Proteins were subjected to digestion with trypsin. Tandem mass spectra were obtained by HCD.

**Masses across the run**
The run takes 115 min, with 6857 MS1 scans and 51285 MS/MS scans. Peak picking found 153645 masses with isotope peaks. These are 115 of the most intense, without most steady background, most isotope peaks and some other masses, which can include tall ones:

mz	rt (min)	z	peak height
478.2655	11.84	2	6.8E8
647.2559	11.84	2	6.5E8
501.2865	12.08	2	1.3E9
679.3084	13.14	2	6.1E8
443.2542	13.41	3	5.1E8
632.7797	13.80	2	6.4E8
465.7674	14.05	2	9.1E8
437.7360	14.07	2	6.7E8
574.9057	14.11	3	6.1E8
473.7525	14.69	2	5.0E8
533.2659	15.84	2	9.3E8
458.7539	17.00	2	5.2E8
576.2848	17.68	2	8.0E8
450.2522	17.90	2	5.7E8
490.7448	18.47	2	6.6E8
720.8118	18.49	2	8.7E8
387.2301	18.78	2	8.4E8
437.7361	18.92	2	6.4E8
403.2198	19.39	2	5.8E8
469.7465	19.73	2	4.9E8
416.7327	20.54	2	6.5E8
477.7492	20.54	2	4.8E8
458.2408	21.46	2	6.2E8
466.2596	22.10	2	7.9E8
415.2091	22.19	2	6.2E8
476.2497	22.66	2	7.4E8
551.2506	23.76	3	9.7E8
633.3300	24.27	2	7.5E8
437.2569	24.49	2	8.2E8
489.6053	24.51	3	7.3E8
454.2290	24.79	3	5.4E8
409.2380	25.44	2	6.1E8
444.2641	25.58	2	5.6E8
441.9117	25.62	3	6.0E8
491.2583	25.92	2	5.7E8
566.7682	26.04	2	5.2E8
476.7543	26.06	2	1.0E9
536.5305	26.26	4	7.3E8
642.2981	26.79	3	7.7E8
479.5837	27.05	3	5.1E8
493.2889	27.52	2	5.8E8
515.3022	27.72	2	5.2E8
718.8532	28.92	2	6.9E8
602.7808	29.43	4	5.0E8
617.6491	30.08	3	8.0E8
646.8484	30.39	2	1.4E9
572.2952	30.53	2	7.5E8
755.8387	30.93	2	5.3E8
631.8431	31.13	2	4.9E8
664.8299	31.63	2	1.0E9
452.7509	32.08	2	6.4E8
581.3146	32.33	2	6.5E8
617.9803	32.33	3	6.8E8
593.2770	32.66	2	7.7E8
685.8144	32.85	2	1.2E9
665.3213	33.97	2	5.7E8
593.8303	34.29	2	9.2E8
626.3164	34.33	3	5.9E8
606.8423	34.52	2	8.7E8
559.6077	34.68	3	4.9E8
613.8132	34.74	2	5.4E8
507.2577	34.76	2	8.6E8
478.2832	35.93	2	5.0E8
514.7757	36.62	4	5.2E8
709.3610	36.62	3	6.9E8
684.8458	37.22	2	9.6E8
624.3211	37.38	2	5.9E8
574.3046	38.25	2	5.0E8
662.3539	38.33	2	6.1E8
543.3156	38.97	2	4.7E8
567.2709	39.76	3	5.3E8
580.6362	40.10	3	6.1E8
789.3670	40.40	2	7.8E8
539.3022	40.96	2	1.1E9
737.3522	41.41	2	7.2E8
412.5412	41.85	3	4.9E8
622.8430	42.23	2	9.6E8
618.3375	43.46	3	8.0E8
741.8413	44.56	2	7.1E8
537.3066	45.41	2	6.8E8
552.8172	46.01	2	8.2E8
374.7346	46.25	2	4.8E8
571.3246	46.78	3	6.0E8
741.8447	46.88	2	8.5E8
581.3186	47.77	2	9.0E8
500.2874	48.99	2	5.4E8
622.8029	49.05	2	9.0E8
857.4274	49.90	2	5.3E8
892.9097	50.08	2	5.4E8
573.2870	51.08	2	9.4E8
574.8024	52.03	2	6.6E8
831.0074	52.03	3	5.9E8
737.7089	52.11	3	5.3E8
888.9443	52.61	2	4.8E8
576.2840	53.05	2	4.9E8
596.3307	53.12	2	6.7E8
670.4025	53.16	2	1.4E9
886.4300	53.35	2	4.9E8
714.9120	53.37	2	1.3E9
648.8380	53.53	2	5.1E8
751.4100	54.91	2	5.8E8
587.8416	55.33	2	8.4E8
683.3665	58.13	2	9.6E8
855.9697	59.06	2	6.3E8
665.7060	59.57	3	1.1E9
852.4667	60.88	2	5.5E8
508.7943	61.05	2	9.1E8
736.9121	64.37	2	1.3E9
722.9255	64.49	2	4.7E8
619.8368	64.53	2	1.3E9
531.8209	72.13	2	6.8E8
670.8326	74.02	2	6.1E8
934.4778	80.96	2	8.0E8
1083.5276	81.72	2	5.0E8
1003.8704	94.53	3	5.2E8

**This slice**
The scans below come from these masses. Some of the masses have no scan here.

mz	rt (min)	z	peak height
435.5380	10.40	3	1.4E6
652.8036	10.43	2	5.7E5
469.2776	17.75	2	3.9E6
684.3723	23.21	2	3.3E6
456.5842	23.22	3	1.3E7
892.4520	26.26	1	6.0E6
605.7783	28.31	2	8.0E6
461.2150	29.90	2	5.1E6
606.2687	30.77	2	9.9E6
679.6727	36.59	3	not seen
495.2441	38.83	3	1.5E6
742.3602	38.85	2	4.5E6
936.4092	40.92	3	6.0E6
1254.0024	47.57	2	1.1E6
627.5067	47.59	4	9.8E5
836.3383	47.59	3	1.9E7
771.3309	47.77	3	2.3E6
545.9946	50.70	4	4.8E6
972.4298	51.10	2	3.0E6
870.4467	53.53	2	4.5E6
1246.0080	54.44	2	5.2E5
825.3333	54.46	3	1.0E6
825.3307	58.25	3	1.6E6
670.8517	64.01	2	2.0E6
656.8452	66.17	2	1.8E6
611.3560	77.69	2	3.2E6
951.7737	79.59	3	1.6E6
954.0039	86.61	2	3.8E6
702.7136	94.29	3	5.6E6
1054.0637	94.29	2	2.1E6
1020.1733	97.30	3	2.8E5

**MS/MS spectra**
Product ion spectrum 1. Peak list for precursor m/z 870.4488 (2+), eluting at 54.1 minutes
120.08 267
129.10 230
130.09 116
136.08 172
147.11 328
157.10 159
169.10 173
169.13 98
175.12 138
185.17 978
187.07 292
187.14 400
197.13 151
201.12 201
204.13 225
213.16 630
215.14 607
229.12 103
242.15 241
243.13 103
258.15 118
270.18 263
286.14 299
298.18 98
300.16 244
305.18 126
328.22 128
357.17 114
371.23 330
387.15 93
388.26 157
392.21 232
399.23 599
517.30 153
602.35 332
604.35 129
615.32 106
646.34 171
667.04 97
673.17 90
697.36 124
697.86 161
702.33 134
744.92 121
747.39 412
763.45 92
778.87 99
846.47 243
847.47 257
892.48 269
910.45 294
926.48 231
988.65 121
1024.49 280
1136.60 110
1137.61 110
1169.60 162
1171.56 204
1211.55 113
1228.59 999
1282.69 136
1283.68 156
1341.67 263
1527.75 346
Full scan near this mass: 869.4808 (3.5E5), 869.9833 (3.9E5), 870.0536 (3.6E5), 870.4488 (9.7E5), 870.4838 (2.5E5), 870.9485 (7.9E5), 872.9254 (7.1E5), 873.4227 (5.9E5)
Peptide candidates:
1. IVGEIGFNYTEEQLK [firm, 99%]
Identified fragments:
- imm F, 120.08
- y1-H2O, 129.10
- y1-NH3, 130.09
- imm Y, 136.08
- y1, 147.11
- internal-VG, 157.10
- a2, 185.17
- internal-GE, 187.07
- b2, 213.16
- internal-EI-CO, 215.14
- internal-QL, 242.15
- internal-EI, 243.13
- b3, 270.18
- internal-VGE, 286.14
- internal-GEI, 300.16
- internal-GEIG, 357.17
- y3-NH3, 371.23
- internal-EEQ, 387.15
- y3, 388.26
- b4, 399.23
- y4, 517.30
- y5, 646.34
- y6, 747.39
- y7, 910.45
- y8, 1024.49
- y9, 1171.56
- y10-NH3, 1211.55
- y10, 1228.59
- y11, 1341.67

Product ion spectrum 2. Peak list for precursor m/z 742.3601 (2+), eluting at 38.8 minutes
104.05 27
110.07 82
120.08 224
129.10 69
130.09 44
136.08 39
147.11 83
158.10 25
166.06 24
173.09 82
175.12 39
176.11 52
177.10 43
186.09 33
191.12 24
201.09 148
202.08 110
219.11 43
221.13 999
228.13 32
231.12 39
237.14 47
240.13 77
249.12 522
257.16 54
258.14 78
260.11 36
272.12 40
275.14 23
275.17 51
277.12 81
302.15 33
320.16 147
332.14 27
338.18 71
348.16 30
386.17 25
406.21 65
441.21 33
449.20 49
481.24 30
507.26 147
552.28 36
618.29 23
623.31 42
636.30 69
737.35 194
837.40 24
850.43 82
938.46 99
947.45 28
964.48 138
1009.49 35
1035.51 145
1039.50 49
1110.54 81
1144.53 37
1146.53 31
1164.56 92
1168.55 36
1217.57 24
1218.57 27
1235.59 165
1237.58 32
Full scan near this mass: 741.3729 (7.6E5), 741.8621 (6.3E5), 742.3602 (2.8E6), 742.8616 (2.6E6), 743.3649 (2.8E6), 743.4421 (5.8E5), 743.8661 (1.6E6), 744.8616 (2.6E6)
Peptide candidates:
1. TFAEANLTETMQK [firm, 99%]
Identified fragments:
- imm M, 104.05
- imm F, 120.08
- y1-H2O, 129.10
- y1-NH3, 130.09
- y1, 147.11
- internal-AE-CO, 173.09
- internal-AN, 186.09
- internal-FA-CO, 191.12
- internal-AE, 201.09
- internal-FA, 219.11
- a2, 221.13
- internal-NL, 228.13
- b2-H2O, 231.12
- b2, 249.12
- y2-H2O, 257.16
- y2-NH3, 258.14
- internal-MQ, 260.11
- internal-AEA, 272.12
- y2, 275.17
- b3-H2O, 302.15
- b3, 320.16
- internal-TET, 332.14
- internal-FAE, 348.16
- internal-AEAN, 386.17
- y3, 406.21
- b4, 449.20
- y4, 507.26
- y5, 636.30
- y6, 737.35
- y7, 850.43
- y8-NH3, 947.45
- y8, 964.48
- y9, 1035.51
- y10, 1164.56
- y11-H2O, 1217.57
- y11-NH3, 1218.57
- y11, 1235.59

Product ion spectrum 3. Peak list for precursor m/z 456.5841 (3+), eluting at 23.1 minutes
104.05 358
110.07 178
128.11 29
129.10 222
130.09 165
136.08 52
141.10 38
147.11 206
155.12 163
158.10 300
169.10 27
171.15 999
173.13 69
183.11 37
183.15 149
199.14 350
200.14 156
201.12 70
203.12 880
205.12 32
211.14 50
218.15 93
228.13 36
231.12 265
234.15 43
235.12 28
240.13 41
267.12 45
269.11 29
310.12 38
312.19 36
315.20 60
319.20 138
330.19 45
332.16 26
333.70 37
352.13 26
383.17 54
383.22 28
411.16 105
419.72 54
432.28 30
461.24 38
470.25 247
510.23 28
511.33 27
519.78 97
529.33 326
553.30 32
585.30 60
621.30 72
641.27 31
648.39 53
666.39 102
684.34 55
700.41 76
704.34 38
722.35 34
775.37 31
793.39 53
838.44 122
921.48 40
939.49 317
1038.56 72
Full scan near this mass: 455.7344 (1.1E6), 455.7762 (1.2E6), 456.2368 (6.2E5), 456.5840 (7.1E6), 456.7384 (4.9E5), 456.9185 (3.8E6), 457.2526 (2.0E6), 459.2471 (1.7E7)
Peptide candidates:
1. VVMVTGDHPITAK [firm, 99%]
Identified fragments:
- imm M, 104.05
- imm H, 110.07
- y1-H2O, 129.10
- y1-NH3, 130.09
- y1, 147.11
- a2, 171.15
- internal-PI-CO, 183.15
- b2, 199.14
- y2-H2O, 200.14
- y2-NH3, 201.12
- internal-VM-CO, 203.12
- internal-PI, 211.14
- y2, 218.15
- internal-VM, 231.12
- internal-HP, 235.12
- internal-GDH, 310.12
- internal-PIT, 312.19
- y3, 319.20
- b3, 330.19
- internal-MVT, 332.16
- y6++, 333.70
- internal-TGDH, 411.16
- y8++, 419.72
- y4, 432.28
- y9-H2O++, 461.24
- y9++, 470.25
- y5-H2O, 511.33
- y10++, 519.78
- y5, 529.33
- y11++, 585.30
- y6-H2O, 648.39
- y6, 666.39
- b7-H2O, 684.34
- y8, 838.44
- y9-H2O, 921.48
- y9, 939.49
- y10, 1038.56

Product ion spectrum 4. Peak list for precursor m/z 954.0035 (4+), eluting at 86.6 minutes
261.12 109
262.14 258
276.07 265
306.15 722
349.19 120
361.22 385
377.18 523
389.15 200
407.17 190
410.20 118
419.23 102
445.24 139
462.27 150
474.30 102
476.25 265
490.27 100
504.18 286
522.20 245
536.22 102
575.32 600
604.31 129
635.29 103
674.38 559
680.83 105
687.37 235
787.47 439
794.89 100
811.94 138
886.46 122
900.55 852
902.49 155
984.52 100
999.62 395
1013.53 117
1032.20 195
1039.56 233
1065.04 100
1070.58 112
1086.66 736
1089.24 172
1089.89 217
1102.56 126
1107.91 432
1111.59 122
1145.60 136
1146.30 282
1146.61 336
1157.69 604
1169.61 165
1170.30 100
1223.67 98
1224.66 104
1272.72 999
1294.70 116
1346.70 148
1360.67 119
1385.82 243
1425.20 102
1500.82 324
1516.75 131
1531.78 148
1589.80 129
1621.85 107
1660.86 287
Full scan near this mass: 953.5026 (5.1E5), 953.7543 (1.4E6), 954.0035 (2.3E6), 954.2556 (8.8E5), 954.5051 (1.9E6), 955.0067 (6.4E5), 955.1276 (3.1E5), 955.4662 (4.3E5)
Peptide candidates:
1. AAYALGGLGSGFADNREELIAIAQQALAHSNQVLVDK as its M+2 isotope [fair, 80%]
2. another sequence or form [speculative, 20%]
Identified fragments:
- y2, 262.14
- b3, 306.15
- a4, 349.19
- b4, 377.18
- internal-AYAL, 419.23
- a5, 462.27
- y4, 474.30
- b5, 490.27
- b7, 604.31
- y8, 902.49
- y29+++, 1032.20
- y9, 1039.56
- y32+++, 1107.91
- y21++, 1145.60
- y11, 1223.67
- y12, 1294.70
- y15, 1621.85
- b33-NH3++, 1660.86

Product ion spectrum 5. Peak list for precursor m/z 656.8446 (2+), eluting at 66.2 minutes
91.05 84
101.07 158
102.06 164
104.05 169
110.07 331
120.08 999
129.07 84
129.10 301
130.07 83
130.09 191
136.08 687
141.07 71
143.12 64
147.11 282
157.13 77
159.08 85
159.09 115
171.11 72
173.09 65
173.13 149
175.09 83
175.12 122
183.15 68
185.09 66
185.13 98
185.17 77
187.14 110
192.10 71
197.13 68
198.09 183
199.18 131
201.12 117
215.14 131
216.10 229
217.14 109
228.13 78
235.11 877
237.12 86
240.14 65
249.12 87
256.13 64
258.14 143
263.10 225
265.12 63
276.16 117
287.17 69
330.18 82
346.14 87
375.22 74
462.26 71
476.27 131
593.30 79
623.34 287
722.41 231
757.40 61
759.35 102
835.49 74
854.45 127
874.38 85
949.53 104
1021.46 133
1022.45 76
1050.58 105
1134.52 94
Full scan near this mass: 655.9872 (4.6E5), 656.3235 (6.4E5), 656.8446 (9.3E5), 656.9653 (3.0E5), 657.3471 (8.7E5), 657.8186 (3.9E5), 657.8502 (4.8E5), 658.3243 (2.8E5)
Peptide candidates:
1. DFTNLVFTVEK [firm, 99%]
Identified fragments:
- imm E, 102.06
- imm F, 120.08
- y1-H2O, 129.10
- y1-NH3, 130.09
- y1, 147.11
- internal-TV-CO, 173.13
- internal-TN-H2O, 198.09
- internal-TV, 201.12
- internal-TN, 216.10
- internal-NL, 228.13
- a2, 235.11
- internal-FT, 249.12
- y2-H2O, 258.14
- b2, 263.10
- y2, 276.16
- b3-H2O, 346.14
- y3, 375.22
- y4, 476.27
- y5, 623.34
- y6, 722.41
- y7, 835.49
- y8, 949.53
- y9, 1050.58

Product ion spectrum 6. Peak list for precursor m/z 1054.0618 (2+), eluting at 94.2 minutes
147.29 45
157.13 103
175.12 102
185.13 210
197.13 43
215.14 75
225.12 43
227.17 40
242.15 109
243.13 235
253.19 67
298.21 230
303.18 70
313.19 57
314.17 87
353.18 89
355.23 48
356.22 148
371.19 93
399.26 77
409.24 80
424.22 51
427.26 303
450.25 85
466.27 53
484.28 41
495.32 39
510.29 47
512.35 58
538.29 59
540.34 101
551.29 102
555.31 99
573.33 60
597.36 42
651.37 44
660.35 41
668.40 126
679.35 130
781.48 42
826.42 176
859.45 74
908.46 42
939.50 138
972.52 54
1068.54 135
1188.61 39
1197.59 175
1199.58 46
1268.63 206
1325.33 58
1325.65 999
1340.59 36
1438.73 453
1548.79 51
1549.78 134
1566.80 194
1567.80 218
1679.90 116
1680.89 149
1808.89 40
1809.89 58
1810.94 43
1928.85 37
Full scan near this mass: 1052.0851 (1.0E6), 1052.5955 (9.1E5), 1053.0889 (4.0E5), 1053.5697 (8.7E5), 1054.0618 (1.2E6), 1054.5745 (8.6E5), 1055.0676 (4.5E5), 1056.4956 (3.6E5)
Peptide candidates:
1. ALLELQLGAEELFQTFQR as its M+1 isotope [good, 90%]
Identified fragments:
- a2, 157.13
- y1, 175.12
- b2, 185.13
- internal-LE-CO, 215.14
- internal-LE-H2O, 225.12
- internal-LL, 227.17
- internal-LQ, 242.15
- internal-LE, 243.13
- b3, 298.21
- y2, 303.18
- internal-ELQ-H2O, 353.18
- internal-LQL, 355.23
- internal-LLE, 356.22
- internal-ELQ, 371.19
- a4, 399.26
- b4-H2O, 409.24
- b4, 427.26
- y3, 450.25
- internal-LELQ, 484.28
- a5, 512.35
- b5, 540.34
- y4, 551.29
- b6-NH3, 651.37
- b6, 668.40
- y5, 679.35
- b7, 781.48
- y6, 826.42
- y7, 939.50
- y8, 1068.54
- y9, 1197.59
- y10, 1268.63
- y11, 1325.65
- y12, 1438.73
- y13-H2O, 1548.79
- y13-NH3, 1549.78
- y13, 1566.80
- y13 isotope, 1567.80

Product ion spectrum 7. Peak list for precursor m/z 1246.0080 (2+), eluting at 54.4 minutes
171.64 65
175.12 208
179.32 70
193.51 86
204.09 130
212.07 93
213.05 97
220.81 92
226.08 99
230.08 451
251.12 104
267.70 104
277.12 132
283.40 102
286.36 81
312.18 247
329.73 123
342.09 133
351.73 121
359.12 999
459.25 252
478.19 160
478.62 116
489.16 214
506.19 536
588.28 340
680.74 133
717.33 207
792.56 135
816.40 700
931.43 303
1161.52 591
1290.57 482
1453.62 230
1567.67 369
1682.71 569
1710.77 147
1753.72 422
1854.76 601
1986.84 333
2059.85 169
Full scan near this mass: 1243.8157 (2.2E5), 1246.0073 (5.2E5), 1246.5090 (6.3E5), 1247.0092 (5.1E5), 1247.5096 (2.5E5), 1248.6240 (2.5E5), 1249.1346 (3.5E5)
Peptide candidates:
1. DNEFMTADNYETEDVEEFHR [firm, 99%]
Identified fragments:
- y1, 175.12
- b2-H2O, 212.07
- b2-NH3, 213.05
- b2, 230.08
- internal-EF, 277.12
- y2, 312.18
- b3-NH3, 342.09
- b3, 359.12
- y3, 459.25
- a4, 478.19
- b4-NH3, 489.16
- b4, 506.19
- y4, 588.28
- y5, 717.33
- y6, 816.40
- y7, 931.43
- y9, 1161.52
- y10, 1290.57
- y11, 1453.62
- y12, 1567.67
- y13, 1682.71
- y14, 1753.72
- y15, 1854.76

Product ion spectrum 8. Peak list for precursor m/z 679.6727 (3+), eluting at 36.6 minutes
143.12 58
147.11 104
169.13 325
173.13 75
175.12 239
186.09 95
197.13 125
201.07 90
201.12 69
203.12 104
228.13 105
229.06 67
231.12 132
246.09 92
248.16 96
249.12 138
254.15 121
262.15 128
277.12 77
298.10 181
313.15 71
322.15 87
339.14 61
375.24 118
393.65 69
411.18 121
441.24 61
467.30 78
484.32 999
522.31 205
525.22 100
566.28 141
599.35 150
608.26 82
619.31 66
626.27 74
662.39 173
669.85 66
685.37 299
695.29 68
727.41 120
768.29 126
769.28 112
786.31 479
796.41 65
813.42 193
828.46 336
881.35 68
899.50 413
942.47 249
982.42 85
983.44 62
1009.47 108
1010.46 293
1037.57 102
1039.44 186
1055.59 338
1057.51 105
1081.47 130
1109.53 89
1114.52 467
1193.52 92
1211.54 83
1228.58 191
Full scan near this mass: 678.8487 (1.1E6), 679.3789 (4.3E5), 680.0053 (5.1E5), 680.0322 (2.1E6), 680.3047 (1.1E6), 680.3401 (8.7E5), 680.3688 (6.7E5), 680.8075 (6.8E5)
Peptide candidates:
1. C(+57.02)HLNTC(+57.02)PVGVATQDPVLR [firm, 99%]
Identified fragments:
- internal-PV-CO, 169.13
- y1, 175.12
- internal-PV, 197.13
- internal-LN, 228.13
- internal-PVG, 254.15
- b2, 298.10
- b6++, 393.65
- b3, 411.18
- y8-H2O++, 441.24
- y4-NH3, 467.30
- y4, 484.32
- b4, 525.22
- y5, 599.35
- b5-H2O, 608.26
- b5, 626.27
- y6, 727.41
- b6-H2O, 768.29
- b6-NH3, 769.28
- b6, 786.31
- y7, 828.46
- y8, 899.50
- b8, 982.42
- y10-H2O, 1037.57
- b9, 1039.44
- y10, 1055.59

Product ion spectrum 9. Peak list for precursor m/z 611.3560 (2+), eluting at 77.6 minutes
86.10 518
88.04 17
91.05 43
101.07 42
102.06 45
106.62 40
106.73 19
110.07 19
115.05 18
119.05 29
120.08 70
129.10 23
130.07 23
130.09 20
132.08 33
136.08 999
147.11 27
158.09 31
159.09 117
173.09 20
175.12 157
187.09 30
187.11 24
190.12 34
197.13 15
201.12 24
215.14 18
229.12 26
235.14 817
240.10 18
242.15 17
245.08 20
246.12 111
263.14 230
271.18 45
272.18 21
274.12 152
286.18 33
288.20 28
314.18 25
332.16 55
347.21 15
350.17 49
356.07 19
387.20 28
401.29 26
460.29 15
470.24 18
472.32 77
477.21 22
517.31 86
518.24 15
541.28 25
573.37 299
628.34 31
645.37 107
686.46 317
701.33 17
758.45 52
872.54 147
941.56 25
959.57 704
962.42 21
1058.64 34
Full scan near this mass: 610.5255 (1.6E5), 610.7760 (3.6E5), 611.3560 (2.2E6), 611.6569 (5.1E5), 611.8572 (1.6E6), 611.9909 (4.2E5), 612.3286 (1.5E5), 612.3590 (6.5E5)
Peptide candidates:
1. YVSWLTAILR [firm, 99%]
Identified fragments:
- imm L/I, 86.10
- imm Y, 136.08
- y1-NH3, 158.09
- imm W, 159.09
- internal-TA, 173.09
- y1, 175.12
- internal-VS, 187.11
- internal-LT-H2O, 197.13
- internal-LT, 215.14
- a2, 235.14
- internal-SW-CO, 246.12
- b2, 263.14
- y2-NH3, 271.18
- internal-SW, 274.12
- internal-LTA, 286.18
- y2, 288.20
- b3-H2O, 332.16
- b3, 350.17
- internal-SWL, 387.20
- y3, 401.29
- y4, 472.32
- b4-H2O, 518.24
- y5, 573.37
- y6, 686.46
- y7, 872.54
- y8-H2O, 941.56
- y8, 959.57
- y9, 1058.64
Looks chimeric with: QGYQQLDEIIQGLTAR, 3+, precursor 611.66. Ions: y3 347.21, y4 460.29, b4 477.21, y5 517.31, y6 645.37, y7 758.45, b8 962.42

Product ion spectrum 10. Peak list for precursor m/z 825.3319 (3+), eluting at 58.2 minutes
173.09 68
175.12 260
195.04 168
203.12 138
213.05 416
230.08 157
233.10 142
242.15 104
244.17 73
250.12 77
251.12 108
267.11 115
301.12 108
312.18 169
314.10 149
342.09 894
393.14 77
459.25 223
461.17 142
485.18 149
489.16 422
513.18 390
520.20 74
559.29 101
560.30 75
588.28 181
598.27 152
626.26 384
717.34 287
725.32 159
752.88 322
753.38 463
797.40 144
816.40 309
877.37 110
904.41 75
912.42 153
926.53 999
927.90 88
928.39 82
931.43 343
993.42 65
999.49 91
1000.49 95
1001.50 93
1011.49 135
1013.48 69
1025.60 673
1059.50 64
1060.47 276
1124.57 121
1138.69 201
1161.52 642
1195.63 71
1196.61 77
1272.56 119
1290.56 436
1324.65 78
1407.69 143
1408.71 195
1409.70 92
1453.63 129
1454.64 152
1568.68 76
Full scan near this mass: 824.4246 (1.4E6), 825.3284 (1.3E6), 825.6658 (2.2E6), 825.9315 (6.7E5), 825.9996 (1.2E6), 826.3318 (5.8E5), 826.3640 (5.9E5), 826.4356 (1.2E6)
Compared with scan 7, this peptide measures about 17.03 Da lighter. The peaks in common include that scan's y2, y3, y5, y6, y7, y9, y10 and y11. Shifted by that mass: scan 7's b2 to 213.05, b3 to 342.09, b4 to 489.16.
Peptide candidates:
1. DN(-17.03)EFMTADNYETEDVEEFHR [fair, 70%]
2. another sequence or form [speculative, 30%]
Identified fragments:
- internal-TA, 173.09
- y1, 175.12
- b2-H2O, 195.04
- b2, 213.05
- internal-DN, 230.08
- internal-MT, 233.10
- internal-ADN, 301.12
- y2, 312.18
- a3, 314.10
- b3, 342.09
- internal-DNY, 393.14
- y3, 459.25
- a4, 461.17
- b4, 489.16
- y5, 717.34
- y6, 816.40
- y14++, 877.37
- y15++, 927.90
- y7, 931.43
- y16++, 993.42
- y8, 1060.47
- y9, 1161.52
- y10-H2O, 1272.56
- y10, 1290.56
- y11, 1453.63
- y11 isotope, 1454.64

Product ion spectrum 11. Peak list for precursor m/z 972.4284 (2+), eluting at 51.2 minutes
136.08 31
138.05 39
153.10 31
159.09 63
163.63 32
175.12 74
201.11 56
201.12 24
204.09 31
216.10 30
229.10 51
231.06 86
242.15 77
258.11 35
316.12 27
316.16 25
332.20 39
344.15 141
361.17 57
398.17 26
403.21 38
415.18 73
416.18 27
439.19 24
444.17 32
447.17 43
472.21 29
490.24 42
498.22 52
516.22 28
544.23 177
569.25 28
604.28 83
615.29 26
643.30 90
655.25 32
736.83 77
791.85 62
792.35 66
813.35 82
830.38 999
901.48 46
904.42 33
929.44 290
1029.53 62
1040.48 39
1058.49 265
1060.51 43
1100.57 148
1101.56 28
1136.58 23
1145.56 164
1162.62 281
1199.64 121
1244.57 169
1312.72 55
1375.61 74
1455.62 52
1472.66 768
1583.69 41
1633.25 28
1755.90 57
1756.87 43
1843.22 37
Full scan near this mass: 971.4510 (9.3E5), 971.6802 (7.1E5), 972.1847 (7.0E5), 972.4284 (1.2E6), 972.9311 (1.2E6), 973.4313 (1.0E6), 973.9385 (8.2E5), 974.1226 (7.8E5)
Peptide candidates:
1. DDIQPMWEVPENSNGGR [good, 90%]
Identified fragments:
- imm W, 159.09
- y1, 175.12
- internal-PM-CO, 201.11
- internal-PM, 229.10
- b2, 231.06
- internal-IQ, 242.15
- internal-NSN, 316.12
- a3, 316.16
- b3, 344.15
- y4, 403.21
- internal-PMW, 415.18
- internal-MWE, 447.17
- b4, 472.21
- y5, 490.24
- internal-PMWE, 544.23
- b5, 569.25
- y6, 604.28
- y13++, 736.83
- y14-H2O++, 791.85
- y14-NH3++, 792.35
- y8-NH3, 813.35
- y8, 830.38
- y9, 929.44
- y10-H2O, 1040.48
- y10, 1058.49
- y11, 1244.57
- y12, 1375.61
- y13-NH3, 1455.62
- y13, 1472.66
- y14-NH3, 1583.69

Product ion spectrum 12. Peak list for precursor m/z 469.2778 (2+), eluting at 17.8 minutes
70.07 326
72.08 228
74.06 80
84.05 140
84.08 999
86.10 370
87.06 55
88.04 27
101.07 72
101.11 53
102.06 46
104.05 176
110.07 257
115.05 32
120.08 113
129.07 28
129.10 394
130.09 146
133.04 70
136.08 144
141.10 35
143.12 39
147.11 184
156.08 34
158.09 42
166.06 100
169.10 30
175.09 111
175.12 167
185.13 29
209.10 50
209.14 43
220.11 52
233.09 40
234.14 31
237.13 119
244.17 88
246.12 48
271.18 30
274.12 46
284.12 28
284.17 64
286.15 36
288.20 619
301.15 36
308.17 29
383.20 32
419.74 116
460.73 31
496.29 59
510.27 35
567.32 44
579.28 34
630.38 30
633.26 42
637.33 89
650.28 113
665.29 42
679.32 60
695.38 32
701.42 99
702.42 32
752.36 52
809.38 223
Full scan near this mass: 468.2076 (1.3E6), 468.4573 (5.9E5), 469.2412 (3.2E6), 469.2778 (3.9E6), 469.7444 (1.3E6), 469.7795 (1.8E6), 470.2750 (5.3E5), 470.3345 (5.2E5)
Peptide candidates:
1. VHALEAGIK [tentative, 55%]
2. another sequence or form [tentative, 45%]
Identified fragments:
- imm V, 72.08
- imm E-H2O, 84.05
- imm K-NH3, 84.08
- imm L/I, 86.10
- imm K, 101.11
- imm E, 102.06
- imm H, 110.07
- y1-H2O, 129.10
- y1-NH3, 130.09
- y1, 147.11
- a2, 209.14
- b2, 237.13
- b3, 308.17
- y8++, 419.74
- y6, 630.38
- y7, 701.42

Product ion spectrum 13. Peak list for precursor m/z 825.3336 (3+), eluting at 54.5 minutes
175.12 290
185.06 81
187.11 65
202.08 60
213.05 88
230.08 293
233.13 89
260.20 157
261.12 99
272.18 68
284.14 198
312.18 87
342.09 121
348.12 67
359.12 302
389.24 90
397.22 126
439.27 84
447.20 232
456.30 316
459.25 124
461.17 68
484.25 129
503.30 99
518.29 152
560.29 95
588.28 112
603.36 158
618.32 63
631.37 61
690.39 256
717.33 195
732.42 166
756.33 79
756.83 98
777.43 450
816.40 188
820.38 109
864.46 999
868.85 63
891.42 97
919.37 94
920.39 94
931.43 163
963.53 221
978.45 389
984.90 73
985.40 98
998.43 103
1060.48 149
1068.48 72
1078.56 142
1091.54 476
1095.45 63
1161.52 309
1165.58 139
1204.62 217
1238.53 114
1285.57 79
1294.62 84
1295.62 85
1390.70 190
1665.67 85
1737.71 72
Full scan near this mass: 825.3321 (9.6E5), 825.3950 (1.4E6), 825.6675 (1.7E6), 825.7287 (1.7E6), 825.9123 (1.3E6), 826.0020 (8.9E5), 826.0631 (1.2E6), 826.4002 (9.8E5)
Relative to scan 7, this peptide measures about 17.02 Da lighter. Shared peaks include scan 7's y1, y2, y3, y4, y5, y6, y7 and y9. Shifted by that mass: scan 7's y13 to 1665.67.
Peptide candidates:
1. DNEFMTADN(-17.03)YETEDVEEFHR [fair, 70%]
2. another sequence or form [speculative, 30%]
Identified fragments:
- y1, 175.12
- a2, 202.08
- b2-NH3, 213.05
- b2, 230.08
- y2, 312.18
- b3-NH3, 342.09
- b3, 359.12
- y3, 459.25
- y4, 588.28
- y5, 717.33
- y6, 816.40
- y14++, 868.85
- y15++, 919.37
- y7, 931.43
- y16++, 984.90
- y16++ isotope, 985.40
- y8, 1060.48
- y9, 1161.52
- y13, 1665.67

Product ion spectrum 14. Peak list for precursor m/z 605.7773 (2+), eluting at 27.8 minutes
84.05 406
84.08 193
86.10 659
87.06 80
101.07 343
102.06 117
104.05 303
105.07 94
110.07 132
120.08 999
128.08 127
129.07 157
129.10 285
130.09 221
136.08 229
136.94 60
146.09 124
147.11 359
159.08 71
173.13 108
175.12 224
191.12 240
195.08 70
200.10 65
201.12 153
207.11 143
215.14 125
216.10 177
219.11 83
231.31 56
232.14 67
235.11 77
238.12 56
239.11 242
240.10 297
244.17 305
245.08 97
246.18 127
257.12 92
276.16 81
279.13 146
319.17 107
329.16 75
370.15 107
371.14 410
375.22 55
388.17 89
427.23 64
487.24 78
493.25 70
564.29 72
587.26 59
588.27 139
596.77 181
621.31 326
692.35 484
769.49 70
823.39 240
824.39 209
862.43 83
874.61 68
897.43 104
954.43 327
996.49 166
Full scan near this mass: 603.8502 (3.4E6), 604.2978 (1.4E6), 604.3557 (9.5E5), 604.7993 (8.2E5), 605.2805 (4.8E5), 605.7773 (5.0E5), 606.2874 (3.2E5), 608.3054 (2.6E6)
Peptide candidates:
1. QQMMAGAFNGR [firm, 99%]
Identified fragments:
- imm Q-NH3, 84.05
- imm N, 87.06
- a1, 101.07
- imm M, 104.05
- imm F, 120.08
- internal-AG, 129.07
- y1, 175.12
- internal-AF-CO, 191.12
- internal-AGA, 200.10
- internal-AF, 219.11
- y2, 232.14
- b2-H2O, 239.11
- b2-NH3, 240.10
- b2, 257.12
- y3-NH3, 329.16
- b3-H2O, 370.15
- b3-NH3, 371.14
- b3, 388.17
- y4, 493.25
- y5, 564.29
- p-H2O++, 596.77
- y6, 621.31
- y7, 692.35
- y8, 823.39
- y9, 954.43

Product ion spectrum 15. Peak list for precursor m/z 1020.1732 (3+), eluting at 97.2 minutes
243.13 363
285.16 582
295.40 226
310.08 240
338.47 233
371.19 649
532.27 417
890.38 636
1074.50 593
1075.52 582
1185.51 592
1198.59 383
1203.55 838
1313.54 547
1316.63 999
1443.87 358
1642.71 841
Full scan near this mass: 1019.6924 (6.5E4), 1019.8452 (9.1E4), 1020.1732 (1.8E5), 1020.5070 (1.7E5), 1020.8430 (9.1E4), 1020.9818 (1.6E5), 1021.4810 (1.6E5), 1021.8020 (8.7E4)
Peptide candidates:
1. LEQVASDNSIGTLAENVIEALNEDEEVR as its M+1 isotope [good, 85%]
2. another sequence or form [speculative, 15%]
Identified fragments:
- b2, 243.13
- b3, 371.19
- y4, 532.27
- y7, 890.38
- y9, 1074.50
- y10, 1203.55
- y11, 1316.63

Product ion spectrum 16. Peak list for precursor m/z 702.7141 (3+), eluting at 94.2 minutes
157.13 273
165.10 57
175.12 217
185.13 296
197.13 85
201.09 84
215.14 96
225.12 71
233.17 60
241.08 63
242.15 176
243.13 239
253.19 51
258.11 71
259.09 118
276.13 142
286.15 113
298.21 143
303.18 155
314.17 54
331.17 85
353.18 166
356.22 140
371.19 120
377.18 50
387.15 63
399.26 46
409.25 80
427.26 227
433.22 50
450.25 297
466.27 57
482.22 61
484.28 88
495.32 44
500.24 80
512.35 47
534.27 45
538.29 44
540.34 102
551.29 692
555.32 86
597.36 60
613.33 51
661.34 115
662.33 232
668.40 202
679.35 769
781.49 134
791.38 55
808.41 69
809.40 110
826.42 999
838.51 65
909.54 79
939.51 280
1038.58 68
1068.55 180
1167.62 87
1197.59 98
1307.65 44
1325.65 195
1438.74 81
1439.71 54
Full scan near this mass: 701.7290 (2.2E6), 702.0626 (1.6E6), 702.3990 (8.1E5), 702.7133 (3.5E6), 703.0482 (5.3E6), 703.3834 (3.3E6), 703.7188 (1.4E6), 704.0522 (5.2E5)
Peptide candidates:
1. ALLELQLGAEELFQTFQR [firm, 99%]
Identified fragments:
- a2, 157.13
- y1, 175.12
- b2, 185.13
- internal-AE, 201.09
- internal-LE-CO, 215.14
- internal-LE-H2O, 225.12
- internal-EE-H2O, 241.08
- internal-LQ, 242.15
- internal-LE, 243.13
- internal-GAE, 258.11
- internal-EE, 259.09
- internal-FQ, 276.13
- y2-NH3, 286.15
- b3, 298.21
- y2, 303.18
- y5-H2O++, 331.17
- internal-ELQ-H2O, 353.18
- internal-LLE, 356.22
- internal-ELQ, 371.19
- internal-FQT, 377.18
- internal-GAEE, 387.15
- a4, 399.26
- b4-H2O, 409.25
- b4, 427.26
- y3-NH3, 433.22
- y3, 450.25
- internal-LELQ, 484.28
- y4-NH3, 534.27
- b5, 540.34
- y4, 551.29
- y5-H2O, 661.34
- y5-NH3, 662.33
- b6, 668.40
- y5, 679.35
- b7, 781.49
- y6-H2O, 808.41
- y6-NH3, 809.40
- y6, 826.42
- b8, 838.51
- b9, 909.54
- y7, 939.51
- b10, 1038.58
- y8, 1068.55
- b11, 1167.62
- y9, 1197.59
- y11-H2O, 1307.65
- y11, 1325.65
- y12, 1438.74

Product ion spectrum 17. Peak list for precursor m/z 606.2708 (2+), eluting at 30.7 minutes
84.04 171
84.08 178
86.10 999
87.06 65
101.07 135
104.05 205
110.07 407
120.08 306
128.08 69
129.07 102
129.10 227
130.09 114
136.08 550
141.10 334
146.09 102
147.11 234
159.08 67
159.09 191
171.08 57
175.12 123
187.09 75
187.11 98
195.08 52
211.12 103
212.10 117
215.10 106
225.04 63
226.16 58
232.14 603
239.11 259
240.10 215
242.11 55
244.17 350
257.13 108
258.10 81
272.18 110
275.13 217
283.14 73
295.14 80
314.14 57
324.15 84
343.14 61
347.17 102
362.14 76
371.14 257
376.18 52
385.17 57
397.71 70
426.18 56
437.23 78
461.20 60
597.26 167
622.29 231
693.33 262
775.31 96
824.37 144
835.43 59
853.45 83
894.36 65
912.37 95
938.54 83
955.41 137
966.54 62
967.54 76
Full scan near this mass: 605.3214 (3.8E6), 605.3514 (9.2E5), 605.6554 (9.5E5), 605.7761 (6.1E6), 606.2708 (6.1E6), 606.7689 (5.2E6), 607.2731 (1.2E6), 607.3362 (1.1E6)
Relative to scan 14, this peptide measures about 0.99 Da heavier. The peaks in common include scan 14's b2, y1 and y2. Shifted by that mass: scan 14's y6 to 622.29, y7 to 693.33, y8 to 824.37, y9 to 955.41.
Peptide candidates:
1. QQMMAGAFN(+0.98)GR [firm, 99%]
Identified fragments:
- imm Q-NH3, 84.04
- a1, 101.07
- imm M, 104.05
- imm F, 120.08
- y1, 175.12
- y2, 232.14
- b2-H2O, 239.11
- b2-NH3, 240.10
- b2, 257.13
- y5++, 283.14
- y3, 347.17
- b3-NH3, 371.14
- p-H2O++, 597.26
- y6, 622.29
- y7, 693.33
- y8, 824.37
- y9, 955.41

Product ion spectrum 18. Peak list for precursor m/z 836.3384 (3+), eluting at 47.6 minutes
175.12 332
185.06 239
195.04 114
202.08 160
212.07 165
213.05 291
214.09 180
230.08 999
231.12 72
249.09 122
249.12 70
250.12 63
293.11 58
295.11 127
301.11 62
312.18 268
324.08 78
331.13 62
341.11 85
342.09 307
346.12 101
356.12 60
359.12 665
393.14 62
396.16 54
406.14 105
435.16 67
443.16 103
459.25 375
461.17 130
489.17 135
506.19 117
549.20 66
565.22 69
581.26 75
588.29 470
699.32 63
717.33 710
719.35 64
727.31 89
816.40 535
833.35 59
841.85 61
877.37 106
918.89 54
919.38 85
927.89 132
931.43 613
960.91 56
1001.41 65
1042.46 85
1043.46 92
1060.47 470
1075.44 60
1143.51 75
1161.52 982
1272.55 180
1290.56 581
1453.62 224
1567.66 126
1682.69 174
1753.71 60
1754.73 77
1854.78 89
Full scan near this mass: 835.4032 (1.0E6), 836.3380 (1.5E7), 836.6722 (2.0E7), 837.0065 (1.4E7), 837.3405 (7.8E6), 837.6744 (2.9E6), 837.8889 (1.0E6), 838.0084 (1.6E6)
Relative to scan 7, this peptide measures about 15.99 Da heavier. Shared peaks include scan 7's y6, y7, y9, y10, y11, y12, y13 and y15.
Peptide candidates:
1. DNEFM(+15.99)TADNYETEDVEEFHR [firm, 99%]
Identified fragments:
- y1, 175.12
- a2, 202.08
- b2-H2O, 212.07
- b2-NH3, 213.05
- b2, 230.08
- internal-M(+15.99)T, 249.09
- internal-YE, 293.11
- internal-FM(+15.99), 295.11
- internal-ADN, 301.11
- y2, 312.18
- a3, 331.13
- b3-H2O, 341.11
- b3-NH3, 342.09
- internal-TED, 346.12
- b3, 359.12
- internal-DNY, 393.14
- internal-FM(+15.99)T, 396.16
- internal-M(+15.99)TAD, 435.16
- y3, 459.25
- b4-NH3, 489.17
- b4, 506.19
- y9++, 581.26
- y4, 588.29
- y5-H2O, 699.32
- y5, 717.33
- y11++, 727.31
- y6, 816.40
- y13++, 841.85
- y14++, 877.37
- y15-H2O++, 918.89
- y15-NH3++, 919.38
- y15++, 927.89
- y7, 931.43
- y16++, 1001.41
- y8-H2O, 1042.46
- y8-H2O isotope, 1043.46
- y8, 1060.47
- y9-H2O, 1143.51
- y9, 1161.52
- y10-H2O, 1272.55
- y10, 1290.56
- y11, 1453.62
- y12, 1567.66
- y13, 1682.69
- y15, 1854.78

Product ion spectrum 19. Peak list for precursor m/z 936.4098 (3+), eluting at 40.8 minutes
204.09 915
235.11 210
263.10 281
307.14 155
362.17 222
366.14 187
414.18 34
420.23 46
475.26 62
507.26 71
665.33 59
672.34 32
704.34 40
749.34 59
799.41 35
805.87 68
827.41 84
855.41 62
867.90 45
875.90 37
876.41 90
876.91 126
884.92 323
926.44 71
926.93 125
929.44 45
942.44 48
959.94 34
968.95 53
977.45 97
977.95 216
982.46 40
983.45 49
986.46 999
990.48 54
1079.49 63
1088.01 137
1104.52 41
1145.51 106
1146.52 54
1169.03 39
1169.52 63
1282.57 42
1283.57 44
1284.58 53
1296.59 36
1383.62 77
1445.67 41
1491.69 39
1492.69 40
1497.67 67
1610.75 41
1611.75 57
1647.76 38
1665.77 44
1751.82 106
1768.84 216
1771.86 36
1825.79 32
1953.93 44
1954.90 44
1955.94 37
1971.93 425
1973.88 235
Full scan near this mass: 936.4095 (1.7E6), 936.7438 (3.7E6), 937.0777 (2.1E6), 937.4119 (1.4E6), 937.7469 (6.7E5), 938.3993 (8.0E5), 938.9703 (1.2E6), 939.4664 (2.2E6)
Peptide candidates:
1. DFVLNTHYNGTSLC(+57.02)K plus an N-glycan near 1038 Da; its composition is open [good, 90%]
Identified fragments:
- ox HexNAc, 204.09
- a2, 235.11
- b2, 263.10
- y2, 307.14
- b3, 362.17
- ox HexHexNAc, 366.14
- y3, 420.23
- b4, 475.26
- y4, 507.26
- y6, 665.33
- b6-H2O, 672.34
- y12++, 704.34
- a7, 799.41
- b7, 827.41
- Y0++, 884.92
- y8, 942.44
- Y1++, 986.46
- b8, 990.48
- y9, 1079.49
- Y2++, 1088.01
- b9, 1104.52
- Y3++, 1169.03
- b13-NH3, 1445.67
- Y0, 1768.84
- Y1, 1971.93

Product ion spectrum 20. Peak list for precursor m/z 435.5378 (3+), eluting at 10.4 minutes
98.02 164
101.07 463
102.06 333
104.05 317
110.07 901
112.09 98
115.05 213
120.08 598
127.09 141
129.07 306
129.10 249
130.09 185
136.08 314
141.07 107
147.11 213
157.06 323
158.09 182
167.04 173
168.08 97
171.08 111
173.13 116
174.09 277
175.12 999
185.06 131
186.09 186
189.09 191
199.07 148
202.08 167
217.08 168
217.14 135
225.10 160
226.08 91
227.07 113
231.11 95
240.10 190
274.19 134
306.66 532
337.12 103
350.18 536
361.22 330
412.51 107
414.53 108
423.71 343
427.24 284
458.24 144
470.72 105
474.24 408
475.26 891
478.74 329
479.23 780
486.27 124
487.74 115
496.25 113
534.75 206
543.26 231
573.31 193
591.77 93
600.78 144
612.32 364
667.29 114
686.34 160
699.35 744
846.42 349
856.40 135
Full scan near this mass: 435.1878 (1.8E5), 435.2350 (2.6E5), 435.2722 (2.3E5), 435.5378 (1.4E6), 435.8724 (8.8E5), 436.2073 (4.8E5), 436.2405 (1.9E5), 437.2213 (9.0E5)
Peptide candidates:
1. NSEQFSHNSVR [firm, 99%]
Identified fragments:
- imm Q, 101.07
- imm E, 102.06
- imm H, 110.07
- imm R-NH3, 112.09
- imm F, 120.08
- y1-NH3, 158.09
- a2, 174.09
- y1, 175.12
- b2-NH3, 185.06
- internal-SE-CO, 189.09
- internal-SE-H2O, 199.07
- b2, 202.08
- internal-SE, 217.08
- internal-SH, 225.10
- y2, 274.19
- y5++, 306.66
- y6++, 350.18
- y3, 361.22
- y7++, 423.71
- y4-NH3, 458.24
- y4, 475.26
- y8-H2O++, 478.74
- y8-NH3++, 479.23
- y8++, 487.74
- y9-H2O++, 543.26
- y5, 612.32
- y6, 699.35
- y7, 846.42

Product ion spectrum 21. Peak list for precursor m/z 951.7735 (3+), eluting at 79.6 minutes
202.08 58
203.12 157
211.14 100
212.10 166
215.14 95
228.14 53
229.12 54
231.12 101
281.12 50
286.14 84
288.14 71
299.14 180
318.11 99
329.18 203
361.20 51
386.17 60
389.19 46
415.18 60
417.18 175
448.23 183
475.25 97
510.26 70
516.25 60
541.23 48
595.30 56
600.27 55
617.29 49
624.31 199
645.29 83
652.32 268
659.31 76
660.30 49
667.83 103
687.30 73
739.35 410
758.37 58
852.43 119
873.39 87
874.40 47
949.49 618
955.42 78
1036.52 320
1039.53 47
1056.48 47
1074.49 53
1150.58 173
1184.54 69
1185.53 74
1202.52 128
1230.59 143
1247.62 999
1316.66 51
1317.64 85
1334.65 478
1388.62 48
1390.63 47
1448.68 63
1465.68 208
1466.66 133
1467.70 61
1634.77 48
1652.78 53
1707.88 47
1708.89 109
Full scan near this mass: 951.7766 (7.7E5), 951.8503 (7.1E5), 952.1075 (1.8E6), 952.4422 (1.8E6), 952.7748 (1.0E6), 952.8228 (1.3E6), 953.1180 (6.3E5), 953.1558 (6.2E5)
Peptide candidates:
1. VMGEVELDNSQWMSPNSPLSGFSWR [firm, 99%]
Identified fragments:
- internal-NS, 202.08
- a2, 203.12
- internal-PL, 211.14
- internal-PN, 212.10
- internal-EV, 229.12
- b2, 231.12
- internal-SPN-H2O, 281.12
- internal-GEV, 286.14
- b3, 288.14
- internal-SPN, 299.14
- internal-MGE, 318.11
- y2, 361.20
- internal-SPNS, 386.17
- a4, 389.19
- internal-GEVE, 415.18
- b4, 417.18
- y3, 448.23
- y8++, 475.25
- b5, 516.25
- y4, 595.30
- a6, 617.29
- y11++, 624.31
- b6, 645.29
- y5, 652.32
- y12-NH3++, 659.31
- y12++, 667.83
- y6, 739.35
- b7, 758.37
- y7, 852.43
- y8, 949.49
- y9, 1036.52
- b10-H2O, 1056.48
- y10, 1150.58
- b11-H2O, 1184.54
- b11-NH3, 1185.53
- b11, 1202.52
- y11-NH3, 1230.59
- y11, 1247.62
- y12-NH3, 1317.64
- y12, 1334.65
- b12, 1388.62
- y13-NH3, 1448.68
- y13, 1465.68

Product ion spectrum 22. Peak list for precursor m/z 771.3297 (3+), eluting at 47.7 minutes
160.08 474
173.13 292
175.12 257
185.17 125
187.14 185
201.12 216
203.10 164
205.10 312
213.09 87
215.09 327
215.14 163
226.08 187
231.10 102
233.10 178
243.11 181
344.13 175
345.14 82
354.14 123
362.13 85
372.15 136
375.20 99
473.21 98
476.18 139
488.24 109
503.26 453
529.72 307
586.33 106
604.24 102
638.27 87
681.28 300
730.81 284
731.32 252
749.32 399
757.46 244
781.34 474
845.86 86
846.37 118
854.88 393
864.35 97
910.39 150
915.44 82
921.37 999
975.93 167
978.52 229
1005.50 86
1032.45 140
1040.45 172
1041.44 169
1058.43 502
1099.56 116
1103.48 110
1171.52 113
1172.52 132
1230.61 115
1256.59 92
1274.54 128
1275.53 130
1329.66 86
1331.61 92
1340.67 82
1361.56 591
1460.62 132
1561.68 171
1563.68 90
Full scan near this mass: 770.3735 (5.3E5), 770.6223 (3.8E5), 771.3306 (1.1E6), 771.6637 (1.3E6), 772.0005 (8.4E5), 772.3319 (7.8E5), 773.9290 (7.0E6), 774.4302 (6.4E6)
Peptide candidates:
1. MTENQFTVSCLHGDMDQAER [firm, 99%]
Identified fragments:
- internal-TV-CO, 173.13
- y1, 175.12
- internal-TV, 201.12
- internal-TE-CO, 203.10
- a2, 205.10
- internal-TE-H2O, 213.09
- b2-H2O, 215.09
- internal-TE, 231.10
- b2, 233.10
- internal-NQ, 243.11
- b3-H2O, 344.13
- internal-ENQ-H2O, 354.14
- b3, 362.13
- internal-ENQ, 372.15
- y3, 375.20
- b4, 476.18
- y4, 503.26
- y9++, 529.72
- b5, 604.24
- y12++, 681.28
- y13++, 730.81
- y6-H2O, 731.32
- y6, 749.32
- y14++, 781.34
- y15-H2O++, 845.86
- y15-NH3++, 846.37
- y15++, 854.88
- y7, 864.35
- y16-NH3++, 910.39
- y8, 921.37
- y17++, 975.93
- y18++, 1040.45
- y9, 1058.43
- y10, 1171.52
- y10 isotope, 1172.52
- y11, 1274.54
- y11 isotope, 1275.53
- y12, 1361.56
- y13, 1460.62
- y14, 1561.68
- b14, 1563.68

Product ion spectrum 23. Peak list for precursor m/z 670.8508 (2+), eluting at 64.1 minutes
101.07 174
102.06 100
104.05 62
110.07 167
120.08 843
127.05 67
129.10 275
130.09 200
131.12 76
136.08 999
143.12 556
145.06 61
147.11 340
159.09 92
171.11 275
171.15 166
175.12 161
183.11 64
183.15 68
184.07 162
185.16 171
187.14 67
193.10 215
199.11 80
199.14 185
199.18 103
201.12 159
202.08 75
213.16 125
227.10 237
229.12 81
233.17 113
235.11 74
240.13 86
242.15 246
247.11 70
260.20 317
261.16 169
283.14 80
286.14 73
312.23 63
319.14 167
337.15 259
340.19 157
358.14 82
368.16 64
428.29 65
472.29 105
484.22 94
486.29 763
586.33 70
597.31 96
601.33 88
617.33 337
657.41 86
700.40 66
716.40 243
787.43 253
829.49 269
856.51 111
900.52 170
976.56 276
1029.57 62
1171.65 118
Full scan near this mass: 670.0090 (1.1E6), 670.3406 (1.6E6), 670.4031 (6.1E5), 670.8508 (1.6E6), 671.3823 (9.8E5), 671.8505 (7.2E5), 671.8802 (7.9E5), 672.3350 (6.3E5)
Peptide candidates:
1. GSGYFLVMPELK [firm, 99%]
Identified fragments:
- imm E, 102.06
- imm M, 104.05
- imm F, 120.08
- b2-H2O, 127.05
- y1-H2O, 129.10
- y1-NH3, 130.09
- imm Y, 136.08
- b2, 145.06
- y1, 147.11
- b3-H2O, 184.07
- internal-LV-CO, 185.16
- internal-PE-CO, 199.11
- b3, 202.08
- internal-LV, 213.16
- internal-PE, 227.10
- internal-FL-CO, 233.17
- y2, 260.20
- internal-FL, 261.16
- internal-PEL, 340.19
- internal-MPE, 358.14
- internal-GYF, 368.16
- y4, 486.29
- y5, 617.33
- y6, 716.40
- y7, 829.49
- y8, 976.56

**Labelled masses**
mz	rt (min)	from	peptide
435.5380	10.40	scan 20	NSEQFSHNSVR
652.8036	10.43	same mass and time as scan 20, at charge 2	NSEQFSHNSVR
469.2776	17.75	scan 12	VHALEAGIK (uncertain)
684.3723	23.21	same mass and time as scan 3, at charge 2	VVMVTGDHPITAK
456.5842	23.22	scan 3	VVMVTGDHPITAK
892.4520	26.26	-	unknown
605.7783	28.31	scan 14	QQMMAGAFNGR
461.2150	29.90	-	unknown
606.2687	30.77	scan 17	QQMMAGAFN(+0.98)GR
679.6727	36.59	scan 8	C(+57.02)HLNTC(+57.02)PVGVATQDPVLR
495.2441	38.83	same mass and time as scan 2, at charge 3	TFAEANLTETMQK
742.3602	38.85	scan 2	TFAEANLTETMQK
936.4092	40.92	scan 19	DFVLNTHYNGTSLC(+57.02)K carrying about 1038 Da of N-glycan of unsettled composition
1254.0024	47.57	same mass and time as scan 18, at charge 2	DNEFM(+15.99)TADNYETEDVEEFHR
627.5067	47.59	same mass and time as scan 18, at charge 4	DNEFM(+15.99)TADNYETEDVEEFHR
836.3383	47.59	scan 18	DNEFM(+15.99)TADNYETEDVEEFHR
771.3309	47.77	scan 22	MTENQFTVSCLHGDMDQAER
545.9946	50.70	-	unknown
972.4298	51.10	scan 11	DDIQPMWEVPENSNGGR
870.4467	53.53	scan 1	IVGEIGFNYTEEQLK
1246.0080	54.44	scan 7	DNEFMTADNYETEDVEEFHR
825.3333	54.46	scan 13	DNEFMTADN(-17.03)YETEDVEEFHR (uncertain)
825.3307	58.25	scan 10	DN(-17.03)EFMTADNYETEDVEEFHR (uncertain)
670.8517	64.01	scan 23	GSGYFLVMPELK
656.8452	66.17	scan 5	DFTNLVFTVEK
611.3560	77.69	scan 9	YVSWLTAILR
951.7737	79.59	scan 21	VMGEVELDNSQWMSPNSPLSGFSWR
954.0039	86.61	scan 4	AAYALGGLGSGFADNREELIAIAQQALAHSNQVLVDK as its M+2 isotope (uncertain)
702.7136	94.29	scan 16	ALLELQLGAEELFQTFQR
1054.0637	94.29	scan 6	ALLELQLGAEELFQTFQR as its M+1 isotope
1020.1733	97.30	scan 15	LEQVASDNSIGTLAENVIEALNEDEEVR as its M+1 isotope